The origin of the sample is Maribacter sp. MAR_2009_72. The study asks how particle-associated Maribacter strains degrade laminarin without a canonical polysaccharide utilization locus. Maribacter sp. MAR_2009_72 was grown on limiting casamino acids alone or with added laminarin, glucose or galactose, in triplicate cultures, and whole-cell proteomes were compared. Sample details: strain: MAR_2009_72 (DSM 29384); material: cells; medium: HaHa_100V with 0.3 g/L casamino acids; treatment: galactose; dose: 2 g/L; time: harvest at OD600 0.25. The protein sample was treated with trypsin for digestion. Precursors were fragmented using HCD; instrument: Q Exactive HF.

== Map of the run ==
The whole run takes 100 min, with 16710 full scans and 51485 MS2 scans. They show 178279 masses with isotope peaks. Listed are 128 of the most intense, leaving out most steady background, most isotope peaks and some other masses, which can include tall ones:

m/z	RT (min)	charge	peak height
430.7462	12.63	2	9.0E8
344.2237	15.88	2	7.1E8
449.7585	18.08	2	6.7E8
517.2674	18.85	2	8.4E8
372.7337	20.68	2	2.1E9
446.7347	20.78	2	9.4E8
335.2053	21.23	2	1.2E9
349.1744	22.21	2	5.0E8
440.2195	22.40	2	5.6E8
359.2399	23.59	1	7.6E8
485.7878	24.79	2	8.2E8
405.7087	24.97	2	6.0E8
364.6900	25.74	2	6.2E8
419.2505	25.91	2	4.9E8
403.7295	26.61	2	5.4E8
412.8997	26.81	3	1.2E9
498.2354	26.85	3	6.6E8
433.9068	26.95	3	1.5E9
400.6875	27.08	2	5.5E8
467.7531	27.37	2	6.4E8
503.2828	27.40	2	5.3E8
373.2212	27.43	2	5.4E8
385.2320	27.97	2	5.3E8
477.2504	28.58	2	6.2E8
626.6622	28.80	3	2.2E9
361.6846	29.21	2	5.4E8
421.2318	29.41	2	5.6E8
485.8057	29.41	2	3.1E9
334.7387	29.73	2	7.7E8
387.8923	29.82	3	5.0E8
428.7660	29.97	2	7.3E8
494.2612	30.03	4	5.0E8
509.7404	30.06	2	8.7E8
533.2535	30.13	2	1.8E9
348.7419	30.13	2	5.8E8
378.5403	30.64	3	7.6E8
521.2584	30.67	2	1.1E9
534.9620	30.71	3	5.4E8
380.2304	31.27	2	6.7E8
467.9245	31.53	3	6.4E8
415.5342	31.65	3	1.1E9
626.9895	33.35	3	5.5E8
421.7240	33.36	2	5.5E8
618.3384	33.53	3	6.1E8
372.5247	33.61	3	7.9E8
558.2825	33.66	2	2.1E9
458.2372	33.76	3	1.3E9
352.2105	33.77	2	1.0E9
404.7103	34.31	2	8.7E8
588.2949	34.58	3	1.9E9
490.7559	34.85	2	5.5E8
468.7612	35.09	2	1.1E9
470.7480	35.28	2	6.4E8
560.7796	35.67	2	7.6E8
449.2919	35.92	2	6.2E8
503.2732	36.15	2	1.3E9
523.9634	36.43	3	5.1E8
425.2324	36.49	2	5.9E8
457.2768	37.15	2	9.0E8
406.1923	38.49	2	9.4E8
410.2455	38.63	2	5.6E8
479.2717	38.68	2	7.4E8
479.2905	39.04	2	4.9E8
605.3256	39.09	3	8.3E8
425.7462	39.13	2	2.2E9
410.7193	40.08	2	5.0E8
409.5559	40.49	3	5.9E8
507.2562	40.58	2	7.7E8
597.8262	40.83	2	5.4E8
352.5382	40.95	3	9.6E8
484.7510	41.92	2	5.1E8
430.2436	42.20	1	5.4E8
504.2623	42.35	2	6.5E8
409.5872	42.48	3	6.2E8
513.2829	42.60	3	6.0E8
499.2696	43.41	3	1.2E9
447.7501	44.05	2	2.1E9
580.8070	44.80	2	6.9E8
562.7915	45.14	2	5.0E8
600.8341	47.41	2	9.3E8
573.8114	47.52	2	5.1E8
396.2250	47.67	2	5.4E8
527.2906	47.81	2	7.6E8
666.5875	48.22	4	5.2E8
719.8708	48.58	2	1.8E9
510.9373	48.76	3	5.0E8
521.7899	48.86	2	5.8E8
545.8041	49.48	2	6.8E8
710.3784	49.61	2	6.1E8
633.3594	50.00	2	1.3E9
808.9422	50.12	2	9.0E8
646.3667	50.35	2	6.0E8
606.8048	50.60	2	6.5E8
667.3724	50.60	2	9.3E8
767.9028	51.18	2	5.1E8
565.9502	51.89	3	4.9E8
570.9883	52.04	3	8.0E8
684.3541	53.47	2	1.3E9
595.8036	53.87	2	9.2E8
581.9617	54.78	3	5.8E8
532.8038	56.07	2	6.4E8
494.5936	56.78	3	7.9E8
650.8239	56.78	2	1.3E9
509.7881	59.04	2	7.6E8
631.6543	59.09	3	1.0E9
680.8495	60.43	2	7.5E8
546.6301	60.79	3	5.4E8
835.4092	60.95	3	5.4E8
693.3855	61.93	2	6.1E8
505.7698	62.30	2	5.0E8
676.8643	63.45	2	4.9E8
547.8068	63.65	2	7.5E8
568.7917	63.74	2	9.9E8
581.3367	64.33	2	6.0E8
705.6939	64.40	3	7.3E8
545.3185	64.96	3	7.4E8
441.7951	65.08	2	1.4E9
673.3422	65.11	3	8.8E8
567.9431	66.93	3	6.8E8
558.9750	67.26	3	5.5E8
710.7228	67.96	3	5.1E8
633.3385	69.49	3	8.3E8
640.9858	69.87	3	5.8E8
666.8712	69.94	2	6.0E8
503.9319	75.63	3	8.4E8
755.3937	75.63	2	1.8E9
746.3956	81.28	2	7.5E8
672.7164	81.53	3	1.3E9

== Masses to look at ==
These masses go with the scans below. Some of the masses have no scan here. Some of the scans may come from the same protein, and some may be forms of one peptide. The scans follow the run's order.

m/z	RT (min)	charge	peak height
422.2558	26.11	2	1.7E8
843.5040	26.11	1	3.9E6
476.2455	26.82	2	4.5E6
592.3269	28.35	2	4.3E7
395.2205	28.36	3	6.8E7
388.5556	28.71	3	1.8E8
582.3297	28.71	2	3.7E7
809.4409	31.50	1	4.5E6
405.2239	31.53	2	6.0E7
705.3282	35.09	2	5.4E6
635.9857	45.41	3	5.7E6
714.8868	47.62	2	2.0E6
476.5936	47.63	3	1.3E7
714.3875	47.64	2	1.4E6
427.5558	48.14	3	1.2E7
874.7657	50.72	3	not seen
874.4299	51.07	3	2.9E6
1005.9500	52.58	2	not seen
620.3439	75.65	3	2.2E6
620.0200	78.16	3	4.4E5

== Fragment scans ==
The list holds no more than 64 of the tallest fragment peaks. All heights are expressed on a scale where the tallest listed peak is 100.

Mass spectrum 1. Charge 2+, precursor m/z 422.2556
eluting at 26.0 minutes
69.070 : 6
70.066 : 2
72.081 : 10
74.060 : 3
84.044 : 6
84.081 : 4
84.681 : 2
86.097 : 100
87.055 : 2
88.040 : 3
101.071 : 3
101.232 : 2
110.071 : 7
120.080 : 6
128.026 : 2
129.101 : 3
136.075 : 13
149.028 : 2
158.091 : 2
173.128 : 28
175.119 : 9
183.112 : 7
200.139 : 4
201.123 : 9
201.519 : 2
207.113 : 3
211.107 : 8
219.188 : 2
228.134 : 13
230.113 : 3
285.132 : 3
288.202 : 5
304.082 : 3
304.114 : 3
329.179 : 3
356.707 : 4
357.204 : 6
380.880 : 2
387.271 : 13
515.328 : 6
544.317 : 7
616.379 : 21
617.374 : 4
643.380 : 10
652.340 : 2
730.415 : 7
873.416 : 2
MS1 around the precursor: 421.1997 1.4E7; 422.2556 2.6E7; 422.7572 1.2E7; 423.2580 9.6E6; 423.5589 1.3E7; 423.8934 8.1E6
Fragment annotation:
72.081 immonium V
74.060 immonium T
84.044 immonium Q-NH3
86.097 immonium L/I
87.055 immonium N
101.071 immonium Q
158.091 y1-NH3
175.119 y1
200.139 a2
211.107 b2-NH3
228.134 b2
230.113 internal TQ
288.202 y2
329.179 b3
356.707 y6-H2O^2+
357.204 y6-NH3^2+
387.271 y3
515.328 y4
616.379 y5
730.415 y6
Candidate: INTQVLR (prob. 0.99)

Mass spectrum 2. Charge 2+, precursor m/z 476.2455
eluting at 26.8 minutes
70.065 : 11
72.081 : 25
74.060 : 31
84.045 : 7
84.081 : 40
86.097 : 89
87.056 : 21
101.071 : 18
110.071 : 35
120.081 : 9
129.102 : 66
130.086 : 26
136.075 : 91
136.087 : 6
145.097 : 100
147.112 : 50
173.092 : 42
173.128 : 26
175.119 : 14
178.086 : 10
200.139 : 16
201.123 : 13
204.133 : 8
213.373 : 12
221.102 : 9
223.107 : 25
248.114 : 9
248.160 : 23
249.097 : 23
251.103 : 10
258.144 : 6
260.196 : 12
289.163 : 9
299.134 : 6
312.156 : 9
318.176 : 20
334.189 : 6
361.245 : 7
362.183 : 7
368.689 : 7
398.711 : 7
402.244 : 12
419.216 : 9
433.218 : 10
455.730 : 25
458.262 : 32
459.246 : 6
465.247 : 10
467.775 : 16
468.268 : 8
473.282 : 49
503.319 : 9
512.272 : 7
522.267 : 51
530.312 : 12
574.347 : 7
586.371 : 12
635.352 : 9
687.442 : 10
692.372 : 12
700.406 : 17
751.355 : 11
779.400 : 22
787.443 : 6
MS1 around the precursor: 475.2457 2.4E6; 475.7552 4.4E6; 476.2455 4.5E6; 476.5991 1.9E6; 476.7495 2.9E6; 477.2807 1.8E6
Fragment annotation:
74.060 a1
84.081 immonium K-NH3
86.097 immonium L/I
120.081 immonium F
129.102 y1-H2O
130.086 y1-NH3
145.097 a2
147.112 y1
173.092 b2
204.133 y2
258.144 internal SGI
299.134 b4-H2O
318.176 y4
465.247 y5
522.267 y6
635.352 y7
692.372 y8
779.400 y9
Candidate: TASGIGFGGGK (prob. 0.90)

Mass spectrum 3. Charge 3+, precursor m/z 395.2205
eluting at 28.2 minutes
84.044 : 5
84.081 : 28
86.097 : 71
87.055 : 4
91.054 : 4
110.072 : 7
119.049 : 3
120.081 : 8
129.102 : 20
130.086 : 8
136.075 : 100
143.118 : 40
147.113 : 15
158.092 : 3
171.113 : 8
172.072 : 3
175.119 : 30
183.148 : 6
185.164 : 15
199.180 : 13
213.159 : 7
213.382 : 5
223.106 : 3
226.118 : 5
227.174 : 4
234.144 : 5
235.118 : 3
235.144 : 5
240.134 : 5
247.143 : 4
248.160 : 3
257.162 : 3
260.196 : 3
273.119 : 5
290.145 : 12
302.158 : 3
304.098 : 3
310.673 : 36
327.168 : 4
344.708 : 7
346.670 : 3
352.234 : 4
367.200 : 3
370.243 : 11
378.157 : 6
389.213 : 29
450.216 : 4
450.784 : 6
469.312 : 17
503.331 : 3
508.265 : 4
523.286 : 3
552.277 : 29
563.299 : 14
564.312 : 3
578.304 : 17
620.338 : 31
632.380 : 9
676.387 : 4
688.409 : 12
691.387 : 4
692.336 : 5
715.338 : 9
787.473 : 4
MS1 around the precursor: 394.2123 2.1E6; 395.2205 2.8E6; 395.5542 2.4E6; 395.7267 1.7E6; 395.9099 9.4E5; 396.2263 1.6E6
Fragment annotation:
84.044 immonium Q-NH3
84.081 immonium K-NH3
86.097 immonium L/I
120.081 b2-H2O^2+
136.075 immonium Y
158.092 y1-NH3
175.119 y1
185.164 internal IV-CO
213.159 internal IV
240.134 b2-NH3
257.162 b2
273.119 y2-NH3
290.145 y2
352.234 b3-H2O
370.243 b3
389.213 y3
469.312 b4
552.277 y4
632.380 b5
715.338 y5
Candidate: KQIVYYVDR (prob. 0.99)

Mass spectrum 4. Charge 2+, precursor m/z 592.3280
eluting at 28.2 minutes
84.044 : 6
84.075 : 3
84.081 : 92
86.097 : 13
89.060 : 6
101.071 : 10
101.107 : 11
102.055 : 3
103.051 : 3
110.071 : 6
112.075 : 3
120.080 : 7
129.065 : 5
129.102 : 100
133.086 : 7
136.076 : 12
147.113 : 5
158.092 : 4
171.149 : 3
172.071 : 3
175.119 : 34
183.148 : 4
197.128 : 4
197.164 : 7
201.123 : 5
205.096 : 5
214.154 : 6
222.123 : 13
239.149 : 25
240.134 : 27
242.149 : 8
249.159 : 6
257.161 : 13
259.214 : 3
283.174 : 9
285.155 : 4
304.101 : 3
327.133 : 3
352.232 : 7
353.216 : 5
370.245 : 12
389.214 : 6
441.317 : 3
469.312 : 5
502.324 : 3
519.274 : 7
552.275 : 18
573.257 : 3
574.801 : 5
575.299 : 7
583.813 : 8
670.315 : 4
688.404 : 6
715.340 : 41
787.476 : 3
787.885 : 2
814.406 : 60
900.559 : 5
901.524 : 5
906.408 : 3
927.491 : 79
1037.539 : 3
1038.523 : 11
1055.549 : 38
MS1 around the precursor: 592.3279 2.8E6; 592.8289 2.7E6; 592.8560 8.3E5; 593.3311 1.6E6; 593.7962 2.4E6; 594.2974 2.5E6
The same neutral mass as scan 3, at another charge and at about the same time. Recurring here: that scan's b2, b3, b4, y1, y3, y4 and y5.
Fragment annotation:
84.044 immonium Q-NH3
84.081 immonium K-NH3
86.097 immonium L/I
101.071 immonium Q
101.107 a1
136.076 immonium Y
158.092 y1-NH3
175.119 y1
214.154 internal QI-CO
239.149 b2-H2O
240.134 b2-NH3
242.149 internal QI
257.161 b2
327.133 internal YY
352.232 b3-H2O
353.216 b3-NH3
370.245 b3
389.214 y3
441.317 a4
469.312 b4
519.274 y8-H2O^2+
552.275 y4
583.813 precursor-NH3^2+
715.340 y5
814.406 y6
927.491 y7
1037.539 y8-H2O
1038.523 y8-NH3
1055.549 y8
Candidate: KQIVYYVDR (prob. 0.99)

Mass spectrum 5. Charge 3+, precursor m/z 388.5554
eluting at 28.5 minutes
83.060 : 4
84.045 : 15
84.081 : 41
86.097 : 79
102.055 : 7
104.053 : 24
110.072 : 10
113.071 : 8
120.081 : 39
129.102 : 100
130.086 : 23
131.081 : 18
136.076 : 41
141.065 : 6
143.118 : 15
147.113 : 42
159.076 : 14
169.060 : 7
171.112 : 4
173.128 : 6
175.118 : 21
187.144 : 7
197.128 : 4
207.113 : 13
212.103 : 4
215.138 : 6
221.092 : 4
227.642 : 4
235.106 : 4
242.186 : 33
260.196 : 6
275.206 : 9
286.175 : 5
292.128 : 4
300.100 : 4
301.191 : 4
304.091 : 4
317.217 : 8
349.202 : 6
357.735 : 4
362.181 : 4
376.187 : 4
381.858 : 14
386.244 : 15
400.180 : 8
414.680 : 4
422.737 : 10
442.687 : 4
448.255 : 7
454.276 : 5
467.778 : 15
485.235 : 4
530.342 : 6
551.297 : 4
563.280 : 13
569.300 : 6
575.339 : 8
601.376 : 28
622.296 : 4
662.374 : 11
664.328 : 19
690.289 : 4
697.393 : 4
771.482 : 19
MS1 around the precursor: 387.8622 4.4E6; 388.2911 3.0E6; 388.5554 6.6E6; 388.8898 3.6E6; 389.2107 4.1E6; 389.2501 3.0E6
Fragment annotation:
84.081 immonium K-NH3
86.097 immonium L/I
131.081 a2
136.076 immonium Y
141.065 b2-H2O
159.076 b2
175.118 y1
212.103 b3-H2O
292.128 internal AYG
301.191 y5^2+
357.735 y6^2+
386.244 y7^2+
467.778 y8^2+
530.342 y4
563.280 b6
601.376 y5
771.482 y7
Candidate: ASAYGIANLKR (prob. 0.99)

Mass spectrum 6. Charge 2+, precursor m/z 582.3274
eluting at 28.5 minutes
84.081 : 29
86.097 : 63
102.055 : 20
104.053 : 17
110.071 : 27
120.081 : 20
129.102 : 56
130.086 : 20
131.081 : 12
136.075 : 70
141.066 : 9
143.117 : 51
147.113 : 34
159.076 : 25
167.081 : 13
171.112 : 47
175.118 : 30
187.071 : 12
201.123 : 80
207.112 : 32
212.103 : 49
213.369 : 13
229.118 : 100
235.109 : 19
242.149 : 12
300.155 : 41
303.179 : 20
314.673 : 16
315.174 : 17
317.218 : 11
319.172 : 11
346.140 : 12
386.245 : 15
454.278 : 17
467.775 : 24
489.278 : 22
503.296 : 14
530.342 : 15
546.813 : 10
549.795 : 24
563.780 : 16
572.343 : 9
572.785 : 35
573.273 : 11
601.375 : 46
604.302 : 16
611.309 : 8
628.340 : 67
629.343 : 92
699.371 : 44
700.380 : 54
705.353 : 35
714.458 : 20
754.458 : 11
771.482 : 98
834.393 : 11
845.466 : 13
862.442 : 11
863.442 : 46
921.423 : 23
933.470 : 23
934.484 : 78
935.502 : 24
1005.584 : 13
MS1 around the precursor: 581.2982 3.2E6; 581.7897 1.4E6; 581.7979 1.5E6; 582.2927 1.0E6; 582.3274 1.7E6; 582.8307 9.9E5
Same neutral mass as scan 5, at another charge and at about the same time. The peaks in common include scan 5's b2, y1, y4, y5, y7, y7^2+ and y8^2+.
Fragment annotation:
84.081 immonium K-NH3
86.097 immonium L/I
131.081 a2
136.075 immonium Y
141.066 b2-H2O
159.076 b2
175.118 y1
212.103 b3-H2O
242.149 internal GIA
386.245 y7^2+
467.775 y8^2+
503.296 y9^2+
530.342 y4
546.813 y10^2+
601.375 y5
714.458 y6
754.458 y7-NH3
771.482 y7
1005.584 y9
Candidate: ASAYGIANLKR (prob. 0.90)

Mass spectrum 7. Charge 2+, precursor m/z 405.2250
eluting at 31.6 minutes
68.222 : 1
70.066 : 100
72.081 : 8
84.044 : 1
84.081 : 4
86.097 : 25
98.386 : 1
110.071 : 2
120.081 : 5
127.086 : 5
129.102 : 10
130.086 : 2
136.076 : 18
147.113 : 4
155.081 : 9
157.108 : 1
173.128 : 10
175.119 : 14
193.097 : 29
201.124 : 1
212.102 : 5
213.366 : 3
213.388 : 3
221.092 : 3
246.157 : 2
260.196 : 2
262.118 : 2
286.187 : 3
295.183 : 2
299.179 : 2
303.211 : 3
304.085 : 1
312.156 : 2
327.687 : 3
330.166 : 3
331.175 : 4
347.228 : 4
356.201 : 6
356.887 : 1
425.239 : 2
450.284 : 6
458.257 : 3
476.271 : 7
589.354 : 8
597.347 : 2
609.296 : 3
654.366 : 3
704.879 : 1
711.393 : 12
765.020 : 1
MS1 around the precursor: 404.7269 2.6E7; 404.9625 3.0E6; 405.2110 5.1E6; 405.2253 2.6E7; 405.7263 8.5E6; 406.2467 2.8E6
Fragment annotation:
84.044 immonium E-H2O
84.081 immonium K-NH3
86.097 immonium L/I
129.102 y1-H2O
130.086 y1-NH3
136.076 immonium Y
147.113 y1
193.097 a2
221.092 b2
260.196 y2
295.183 y5^2+
312.156 internal IES-H2O
330.166 internal IES
347.228 y3
458.257 y4-H2O
476.271 y4
589.354 y5
Candidate: GYIESIK (prob. 0.99)

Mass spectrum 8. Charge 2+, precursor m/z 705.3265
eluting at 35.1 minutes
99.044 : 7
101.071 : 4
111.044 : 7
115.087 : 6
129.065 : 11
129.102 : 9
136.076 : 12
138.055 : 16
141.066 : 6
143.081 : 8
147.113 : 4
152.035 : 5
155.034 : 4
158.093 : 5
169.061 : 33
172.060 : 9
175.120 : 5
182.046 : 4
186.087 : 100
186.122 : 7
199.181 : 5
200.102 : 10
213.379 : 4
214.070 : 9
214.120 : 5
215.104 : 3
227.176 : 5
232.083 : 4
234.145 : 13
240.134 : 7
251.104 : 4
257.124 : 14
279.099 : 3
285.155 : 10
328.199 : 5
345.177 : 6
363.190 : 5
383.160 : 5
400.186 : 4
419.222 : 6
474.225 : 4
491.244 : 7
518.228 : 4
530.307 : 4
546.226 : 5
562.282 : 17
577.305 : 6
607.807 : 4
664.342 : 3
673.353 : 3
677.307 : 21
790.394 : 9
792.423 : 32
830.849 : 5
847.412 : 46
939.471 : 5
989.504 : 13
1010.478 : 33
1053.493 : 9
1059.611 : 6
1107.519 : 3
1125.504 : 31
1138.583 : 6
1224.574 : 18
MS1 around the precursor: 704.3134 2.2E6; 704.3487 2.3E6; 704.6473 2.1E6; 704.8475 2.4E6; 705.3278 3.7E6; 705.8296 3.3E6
Fragment annotation:
101.071 immonium Q
129.102 y1-H2O
136.076 immonium Y
147.113 y1
158.093 a2
169.061 b2-NH3
186.087 b2
200.102 internal AQ
215.104 internal VD
234.145 y2
251.104 internal DY-CO
279.099 internal DY
285.155 b3
345.177 y3-H2O
363.190 y3
383.160 b4-NH3
400.186 b4
474.225 y4-NH3
491.244 y4
546.226 b5-NH3
562.282 y5
677.307 y6
790.394 y7
847.412 y8
1010.478 y9
1125.504 y10
1224.574 y11
Candidate: GQVDYGLDAQESK (prob. 0.90)

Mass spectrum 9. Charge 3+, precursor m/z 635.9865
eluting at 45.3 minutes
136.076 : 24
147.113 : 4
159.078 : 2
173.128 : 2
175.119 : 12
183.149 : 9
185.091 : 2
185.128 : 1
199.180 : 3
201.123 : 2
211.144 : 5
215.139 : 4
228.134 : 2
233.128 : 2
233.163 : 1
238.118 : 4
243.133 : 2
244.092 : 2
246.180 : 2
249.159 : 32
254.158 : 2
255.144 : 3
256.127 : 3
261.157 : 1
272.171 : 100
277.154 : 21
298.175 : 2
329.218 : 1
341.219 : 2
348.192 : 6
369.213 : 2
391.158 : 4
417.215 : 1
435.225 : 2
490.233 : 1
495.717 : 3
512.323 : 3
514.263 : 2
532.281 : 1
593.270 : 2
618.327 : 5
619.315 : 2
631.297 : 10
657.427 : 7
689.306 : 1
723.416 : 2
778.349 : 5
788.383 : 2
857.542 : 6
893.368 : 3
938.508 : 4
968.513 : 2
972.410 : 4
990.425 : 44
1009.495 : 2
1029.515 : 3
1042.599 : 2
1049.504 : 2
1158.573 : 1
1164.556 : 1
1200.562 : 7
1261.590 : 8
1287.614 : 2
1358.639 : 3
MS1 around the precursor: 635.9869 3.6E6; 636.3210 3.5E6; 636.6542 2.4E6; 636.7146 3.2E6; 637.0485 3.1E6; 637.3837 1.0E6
Fragment annotation:
136.076 immonium Y
159.078 internal AS
175.119 y1
183.149 internal PI-CO
185.091 internal SP
185.128 internal LA
211.144 internal PI
238.118 internal ASP-H2O
244.092 internal AN(deam)G
249.159 a2
254.158 y2-H2O
255.144 y2-NH3
256.127 internal ASP
272.171 y2
277.154 b2
298.175 internal SPI
348.192 b3
369.213 internal LASP
417.215 b4-H2O
435.225 b4
490.233 y9^2+
514.263 b5-H2O
532.281 b5
631.297 y12^2+
1261.590 y12
Candidate: YLASPIPNAN(deam)GPHVSDPR (prob. 0.80); or YLASPIPN(deam)ANGPHVSDPR (prob. 0.15)

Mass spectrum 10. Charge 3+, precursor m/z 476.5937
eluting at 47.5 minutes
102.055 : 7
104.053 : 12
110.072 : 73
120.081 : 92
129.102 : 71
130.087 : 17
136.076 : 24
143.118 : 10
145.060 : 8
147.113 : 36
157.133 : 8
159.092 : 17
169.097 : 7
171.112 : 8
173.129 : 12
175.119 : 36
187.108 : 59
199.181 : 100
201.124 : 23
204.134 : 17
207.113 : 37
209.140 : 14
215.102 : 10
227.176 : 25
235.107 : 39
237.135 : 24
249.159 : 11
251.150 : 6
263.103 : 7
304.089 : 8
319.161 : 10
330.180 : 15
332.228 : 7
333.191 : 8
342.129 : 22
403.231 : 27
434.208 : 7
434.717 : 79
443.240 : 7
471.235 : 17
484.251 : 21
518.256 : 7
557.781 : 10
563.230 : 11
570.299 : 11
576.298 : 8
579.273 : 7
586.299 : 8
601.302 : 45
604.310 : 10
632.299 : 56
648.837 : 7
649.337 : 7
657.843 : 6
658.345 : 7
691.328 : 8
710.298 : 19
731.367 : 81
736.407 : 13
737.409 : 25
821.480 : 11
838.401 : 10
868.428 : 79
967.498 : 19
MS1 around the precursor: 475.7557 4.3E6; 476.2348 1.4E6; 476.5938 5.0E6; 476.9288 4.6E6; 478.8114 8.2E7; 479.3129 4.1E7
Fragment annotation:
102.055 immonium E
110.072 immonium H
120.081 immonium F
173.129 internal LS-CO
175.119 y1
187.108 internal DV-CO
199.181 a2
201.124 internal LS
207.113 internal SF-CO
209.140 internal VH-CO
215.102 internal DV
227.176 b2
235.107 internal SF
237.135 internal VH
403.231 y3
434.717 y7^2+
471.235 internal SFVH
484.251 y8^2+
518.256 y4
557.781 y9^2+
601.302 y10^2+
632.299 y5
648.837 y11-H2O^2+
649.337 y11-NH3^2+
657.843 y11^2+
658.345 y11^2+ M+1
731.367 y6
868.428 y7
967.498 y8
Candidate: LLSFVHVNDVER (prob. 0.99)

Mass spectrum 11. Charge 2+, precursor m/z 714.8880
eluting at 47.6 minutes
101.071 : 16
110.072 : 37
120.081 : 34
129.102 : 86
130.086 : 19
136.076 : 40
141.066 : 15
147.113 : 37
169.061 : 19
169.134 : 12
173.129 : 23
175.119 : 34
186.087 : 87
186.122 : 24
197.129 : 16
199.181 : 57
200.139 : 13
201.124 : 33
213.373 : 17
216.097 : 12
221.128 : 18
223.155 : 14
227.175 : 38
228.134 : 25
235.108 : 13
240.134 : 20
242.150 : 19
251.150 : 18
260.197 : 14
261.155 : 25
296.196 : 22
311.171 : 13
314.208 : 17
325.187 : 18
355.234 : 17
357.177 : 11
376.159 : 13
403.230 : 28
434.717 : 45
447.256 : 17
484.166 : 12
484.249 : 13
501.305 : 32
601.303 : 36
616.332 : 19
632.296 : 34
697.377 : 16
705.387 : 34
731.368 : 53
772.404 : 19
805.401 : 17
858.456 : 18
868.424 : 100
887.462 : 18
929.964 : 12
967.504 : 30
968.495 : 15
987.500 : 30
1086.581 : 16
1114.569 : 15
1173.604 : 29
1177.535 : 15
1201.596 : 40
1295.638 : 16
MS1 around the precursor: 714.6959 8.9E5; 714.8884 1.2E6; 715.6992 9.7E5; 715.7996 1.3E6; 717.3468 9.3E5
Fragment annotation:
110.072 immonium H
120.081 immonium F
173.129 internal LS-CO
175.119 y1
199.181 a2
201.124 internal LS
227.175 b2
235.108 internal SF
296.196 b3-H2O
314.208 b3
403.230 y3
434.717 y7^2+
484.249 y8^2+
601.303 y10^2+
632.296 y5
705.387 precursor-H2O^2+
731.368 y6
868.424 y7
967.504 y8
1114.569 y9
1201.596 y10
Candidate: LLSFVHVNDVER via the M+1 peak (prob. 0.99)

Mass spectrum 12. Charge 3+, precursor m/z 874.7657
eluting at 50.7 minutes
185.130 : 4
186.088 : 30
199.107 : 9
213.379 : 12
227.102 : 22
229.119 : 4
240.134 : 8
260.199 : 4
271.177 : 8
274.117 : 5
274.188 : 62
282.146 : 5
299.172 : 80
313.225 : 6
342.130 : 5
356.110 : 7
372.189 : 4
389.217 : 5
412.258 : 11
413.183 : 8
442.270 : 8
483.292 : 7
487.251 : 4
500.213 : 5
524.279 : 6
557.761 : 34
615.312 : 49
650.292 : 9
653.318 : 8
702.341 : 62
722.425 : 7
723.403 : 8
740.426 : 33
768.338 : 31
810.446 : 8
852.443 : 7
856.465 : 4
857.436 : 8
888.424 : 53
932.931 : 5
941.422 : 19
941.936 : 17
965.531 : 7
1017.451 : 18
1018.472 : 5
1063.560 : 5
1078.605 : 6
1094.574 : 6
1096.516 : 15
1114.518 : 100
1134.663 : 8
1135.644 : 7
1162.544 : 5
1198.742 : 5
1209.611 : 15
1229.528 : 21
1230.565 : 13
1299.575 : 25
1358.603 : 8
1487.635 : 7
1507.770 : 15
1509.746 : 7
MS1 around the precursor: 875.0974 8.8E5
Fragment annotation:
185.130 internal AI
186.088 b2
199.107 internal PT
227.102 internal EP
229.119 internal VE
271.177 a3
274.117 internal WS
274.188 y2
282.146 b3-NH3
299.172 b3
313.225 internal IAK
342.130 internal EDP
372.189 y3-NH3
389.217 y3
412.258 b4
413.183 internal PEW
442.270 internal IAKE
483.292 b5
500.213 internal PEWS
557.761 y9^2+
615.312 y5
653.318 internal PPTVEE
702.341 y6
722.425 b7-H2O
723.403 b7-NH3
740.426 b7
888.424 y7
932.931 y16-NH3^2+
941.422 y16^2+
1017.451 y8
1096.516 y9-H2O
1114.518 y9
1134.663 b11
1209.611 y21-H2O^2+
1229.528 y10
1358.603 y11
1487.635 y12
1507.770 b14
Candidate: NAIIAKEPPTVEEDPEWSPEDVR via the M+1 peak (prob. 0.99)

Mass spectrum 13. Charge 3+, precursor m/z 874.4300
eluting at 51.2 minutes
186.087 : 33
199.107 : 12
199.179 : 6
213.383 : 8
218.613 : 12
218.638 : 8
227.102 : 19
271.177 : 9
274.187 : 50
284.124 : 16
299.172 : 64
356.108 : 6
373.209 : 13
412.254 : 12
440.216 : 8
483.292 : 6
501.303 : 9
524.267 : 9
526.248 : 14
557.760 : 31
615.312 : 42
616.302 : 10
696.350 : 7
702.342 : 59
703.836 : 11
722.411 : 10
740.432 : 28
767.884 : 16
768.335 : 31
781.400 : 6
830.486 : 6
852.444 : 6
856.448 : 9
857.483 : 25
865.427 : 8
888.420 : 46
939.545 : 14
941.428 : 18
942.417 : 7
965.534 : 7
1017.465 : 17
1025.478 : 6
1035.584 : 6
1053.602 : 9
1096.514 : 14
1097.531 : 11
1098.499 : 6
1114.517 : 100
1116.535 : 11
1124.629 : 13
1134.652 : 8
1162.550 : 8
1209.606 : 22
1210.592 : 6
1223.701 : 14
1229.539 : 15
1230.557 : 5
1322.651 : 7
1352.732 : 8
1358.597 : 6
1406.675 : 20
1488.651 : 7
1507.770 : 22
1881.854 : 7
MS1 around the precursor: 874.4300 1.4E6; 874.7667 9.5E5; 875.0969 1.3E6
Fragment annotation:
186.087 b2
199.107 internal PT
227.102 internal EP
271.177 a3
274.187 y2
299.172 b3
412.254 b4
483.292 b5
557.760 y9^2+
615.312 y5
702.342 y6
740.432 b7
888.420 y7
941.428 y16^2+
1017.465 y8
1035.584 b10
1096.514 y9-H2O
1114.517 y9
1134.652 b11
1209.606 y21-H2O^2+
1229.539 y10
1358.597 y11
1507.770 b14
1881.854 y16
Candidate: NAIIAKEPPTVEEDPEWSPEDVR (prob. 0.99)

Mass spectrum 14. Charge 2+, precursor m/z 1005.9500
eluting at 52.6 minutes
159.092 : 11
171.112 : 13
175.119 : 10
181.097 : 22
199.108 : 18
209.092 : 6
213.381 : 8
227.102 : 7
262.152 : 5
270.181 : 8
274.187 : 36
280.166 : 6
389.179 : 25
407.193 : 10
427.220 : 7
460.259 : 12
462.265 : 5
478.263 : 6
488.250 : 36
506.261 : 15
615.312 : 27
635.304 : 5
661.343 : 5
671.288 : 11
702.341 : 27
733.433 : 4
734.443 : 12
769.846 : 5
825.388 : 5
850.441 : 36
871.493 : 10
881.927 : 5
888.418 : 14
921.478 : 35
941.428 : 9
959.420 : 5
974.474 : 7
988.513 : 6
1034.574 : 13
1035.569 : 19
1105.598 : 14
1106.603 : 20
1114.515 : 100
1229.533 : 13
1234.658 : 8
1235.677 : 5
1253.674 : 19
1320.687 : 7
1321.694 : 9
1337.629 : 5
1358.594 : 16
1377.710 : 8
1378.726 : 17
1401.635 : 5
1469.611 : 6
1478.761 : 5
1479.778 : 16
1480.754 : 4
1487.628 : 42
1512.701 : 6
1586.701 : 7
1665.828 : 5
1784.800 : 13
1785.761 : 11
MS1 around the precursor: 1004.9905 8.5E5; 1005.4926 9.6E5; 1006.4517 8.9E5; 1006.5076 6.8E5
Relative to scan 13, the neutral mass is about 610.38 Da lighter. Recurring here: scan 13's y2, y5, y6, y7, y9, y10, y11 and y16^2+.
Fragment annotation:
159.092 immonium W
175.119 y1
199.108 a2
209.092 b2-H2O
227.102 b2
274.187 y2
407.193 b4-H2O
427.220 internal PTVE
506.261 b5-H2O
615.312 y5
635.304 b6-H2O
671.288 y11-NH3^2+
702.341 y6
888.418 y7
941.428 y16^2+
1114.515 y9
1229.533 y10
1358.594 y11
1469.611 y12-H2O
1487.628 y12
1586.701 y13
1784.800 y15
Candidate: EPPTVEEDPEWSPEDVR (prob. 0.99)

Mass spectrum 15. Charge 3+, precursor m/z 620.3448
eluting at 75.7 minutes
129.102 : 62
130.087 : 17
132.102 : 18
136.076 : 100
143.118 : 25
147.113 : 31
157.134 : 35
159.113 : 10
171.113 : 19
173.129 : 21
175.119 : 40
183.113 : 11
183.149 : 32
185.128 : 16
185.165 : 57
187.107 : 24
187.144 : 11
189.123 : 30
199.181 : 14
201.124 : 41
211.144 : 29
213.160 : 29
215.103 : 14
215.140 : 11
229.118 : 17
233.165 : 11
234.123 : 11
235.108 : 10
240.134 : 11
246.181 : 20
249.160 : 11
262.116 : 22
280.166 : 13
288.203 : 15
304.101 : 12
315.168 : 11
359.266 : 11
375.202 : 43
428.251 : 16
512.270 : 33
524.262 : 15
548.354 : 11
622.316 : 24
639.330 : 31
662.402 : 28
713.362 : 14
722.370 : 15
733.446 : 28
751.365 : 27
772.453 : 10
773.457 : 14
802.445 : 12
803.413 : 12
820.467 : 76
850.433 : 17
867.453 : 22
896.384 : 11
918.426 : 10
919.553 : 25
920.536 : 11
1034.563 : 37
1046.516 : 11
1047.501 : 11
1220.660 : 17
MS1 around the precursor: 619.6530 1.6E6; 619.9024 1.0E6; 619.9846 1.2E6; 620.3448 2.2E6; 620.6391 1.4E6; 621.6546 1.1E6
Fragment annotation:
175.119 y1
185.165 a2
213.160 b2
288.203 y2
315.168 internal VSGA
375.202 internal NFL
428.251 b5
512.270 internal PLSVD
548.354 y4
662.402 y5
820.467 y7
1034.563 y9
1220.660 y11
Candidate: IVSGAPLSVDVSANFLLR via the M+1 peak (prob. 0.40); or another sequence or form (prob. 0.60)

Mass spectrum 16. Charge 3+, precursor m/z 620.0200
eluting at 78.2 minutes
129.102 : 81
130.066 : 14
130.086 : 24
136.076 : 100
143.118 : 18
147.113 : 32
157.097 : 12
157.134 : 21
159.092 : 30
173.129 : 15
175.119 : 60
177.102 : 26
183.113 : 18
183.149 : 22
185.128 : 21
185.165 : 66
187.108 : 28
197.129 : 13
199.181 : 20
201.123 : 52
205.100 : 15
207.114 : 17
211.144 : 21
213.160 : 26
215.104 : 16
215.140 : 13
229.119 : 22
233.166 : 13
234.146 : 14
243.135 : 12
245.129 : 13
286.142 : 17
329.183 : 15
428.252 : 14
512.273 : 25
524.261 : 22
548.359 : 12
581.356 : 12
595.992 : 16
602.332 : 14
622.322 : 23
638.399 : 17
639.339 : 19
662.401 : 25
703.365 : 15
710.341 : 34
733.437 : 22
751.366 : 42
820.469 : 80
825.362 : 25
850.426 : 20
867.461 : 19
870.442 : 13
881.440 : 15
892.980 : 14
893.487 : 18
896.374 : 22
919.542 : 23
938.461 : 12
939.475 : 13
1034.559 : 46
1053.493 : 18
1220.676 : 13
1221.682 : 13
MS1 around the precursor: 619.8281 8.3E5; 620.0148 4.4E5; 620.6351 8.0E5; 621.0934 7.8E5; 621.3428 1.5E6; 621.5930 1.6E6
Fragment annotation:
175.119 y1
185.165 a2
213.160 b2
428.252 b5
512.273 internal PLSVD
548.359 y4
602.332 y11-NH3^2+
638.399 b7
662.401 y5
733.437 y6
820.469 y7
919.542 y8
1034.559 y9
1220.676 y11
1221.682 y11 M+1
Candidate: IVSGAPLSVDVSANFLLR (prob. 0.99)

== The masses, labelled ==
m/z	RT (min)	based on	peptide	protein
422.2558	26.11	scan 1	INTQVLR	Zinc-dependent metalloprotease (A0A1H4JPF0)
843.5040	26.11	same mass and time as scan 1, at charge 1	INTQVLR	Zinc-dependent metalloprotease (A0A1H4JPF0)
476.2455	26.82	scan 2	TASGIGFGGGK	Zinc-dependent metalloprotease (A0A1H4JPF0)
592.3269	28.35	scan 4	KQIVYYVDR	Zinc-dependent metalloprotease (A0A1H4JPF0)
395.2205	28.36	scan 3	KQIVYYVDR	Zinc-dependent metalloprotease (A0A1H4JPF0)
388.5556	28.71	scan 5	ASAYGIANLKR	a variant or close relative of Zinc-dependent metalloprotease (A0A1H4JPF0)
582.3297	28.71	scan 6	ASAYGIANLKR	a variant or close relative of Zinc-dependent metalloprotease (A0A1H4JPF0)
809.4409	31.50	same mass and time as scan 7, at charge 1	GYIESIK	Zinc-dependent metalloprotease (A0A1H4JPF0)
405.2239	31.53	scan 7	GYIESIK	Zinc-dependent metalloprotease (A0A1H4JPF0)
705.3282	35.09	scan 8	GQVDYGLDAQESK	Zinc-dependent metalloprotease (A0A1H4JPF0)
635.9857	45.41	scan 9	YLASPIPNAN(deam)GPHVSDPR (site uncertain)	Zinc-dependent metalloprotease (A0A1H4JPF0)
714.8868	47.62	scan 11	LLSFVHVNDVER via the M+1 peak	-
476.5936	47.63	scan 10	LLSFVHVNDVER	-
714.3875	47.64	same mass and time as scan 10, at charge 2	LLSFVHVNDVER	-
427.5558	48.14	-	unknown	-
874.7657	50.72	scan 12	NAIIAKEPPTVEEDPEWSPEDVR via the M+1 peak	Zinc-dependent metalloprotease (A0A1H4JPF0)
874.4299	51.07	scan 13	NAIIAKEPPTVEEDPEWSPEDVR	Zinc-dependent metalloprotease (A0A1H4JPF0)
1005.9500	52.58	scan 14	EPPTVEEDPEWSPEDVR	Zinc-dependent metalloprotease (A0A1H4JPF0)
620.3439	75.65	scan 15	IVSGAPLSVDVSANFLLR via the M+1 peak (only a guess)	-
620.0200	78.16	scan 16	IVSGAPLSVDVSANFLLR	-

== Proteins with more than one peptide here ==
- Scans 1, 2, 3, 4, 5, 6, 7, 8, 9, 12, 13 and 14: 9 peptides of Zinc-dependent metalloprotease (SAMN05192540_0497, A0A1H4JPF0, Maribacter dokdonensis) or of its close relatives.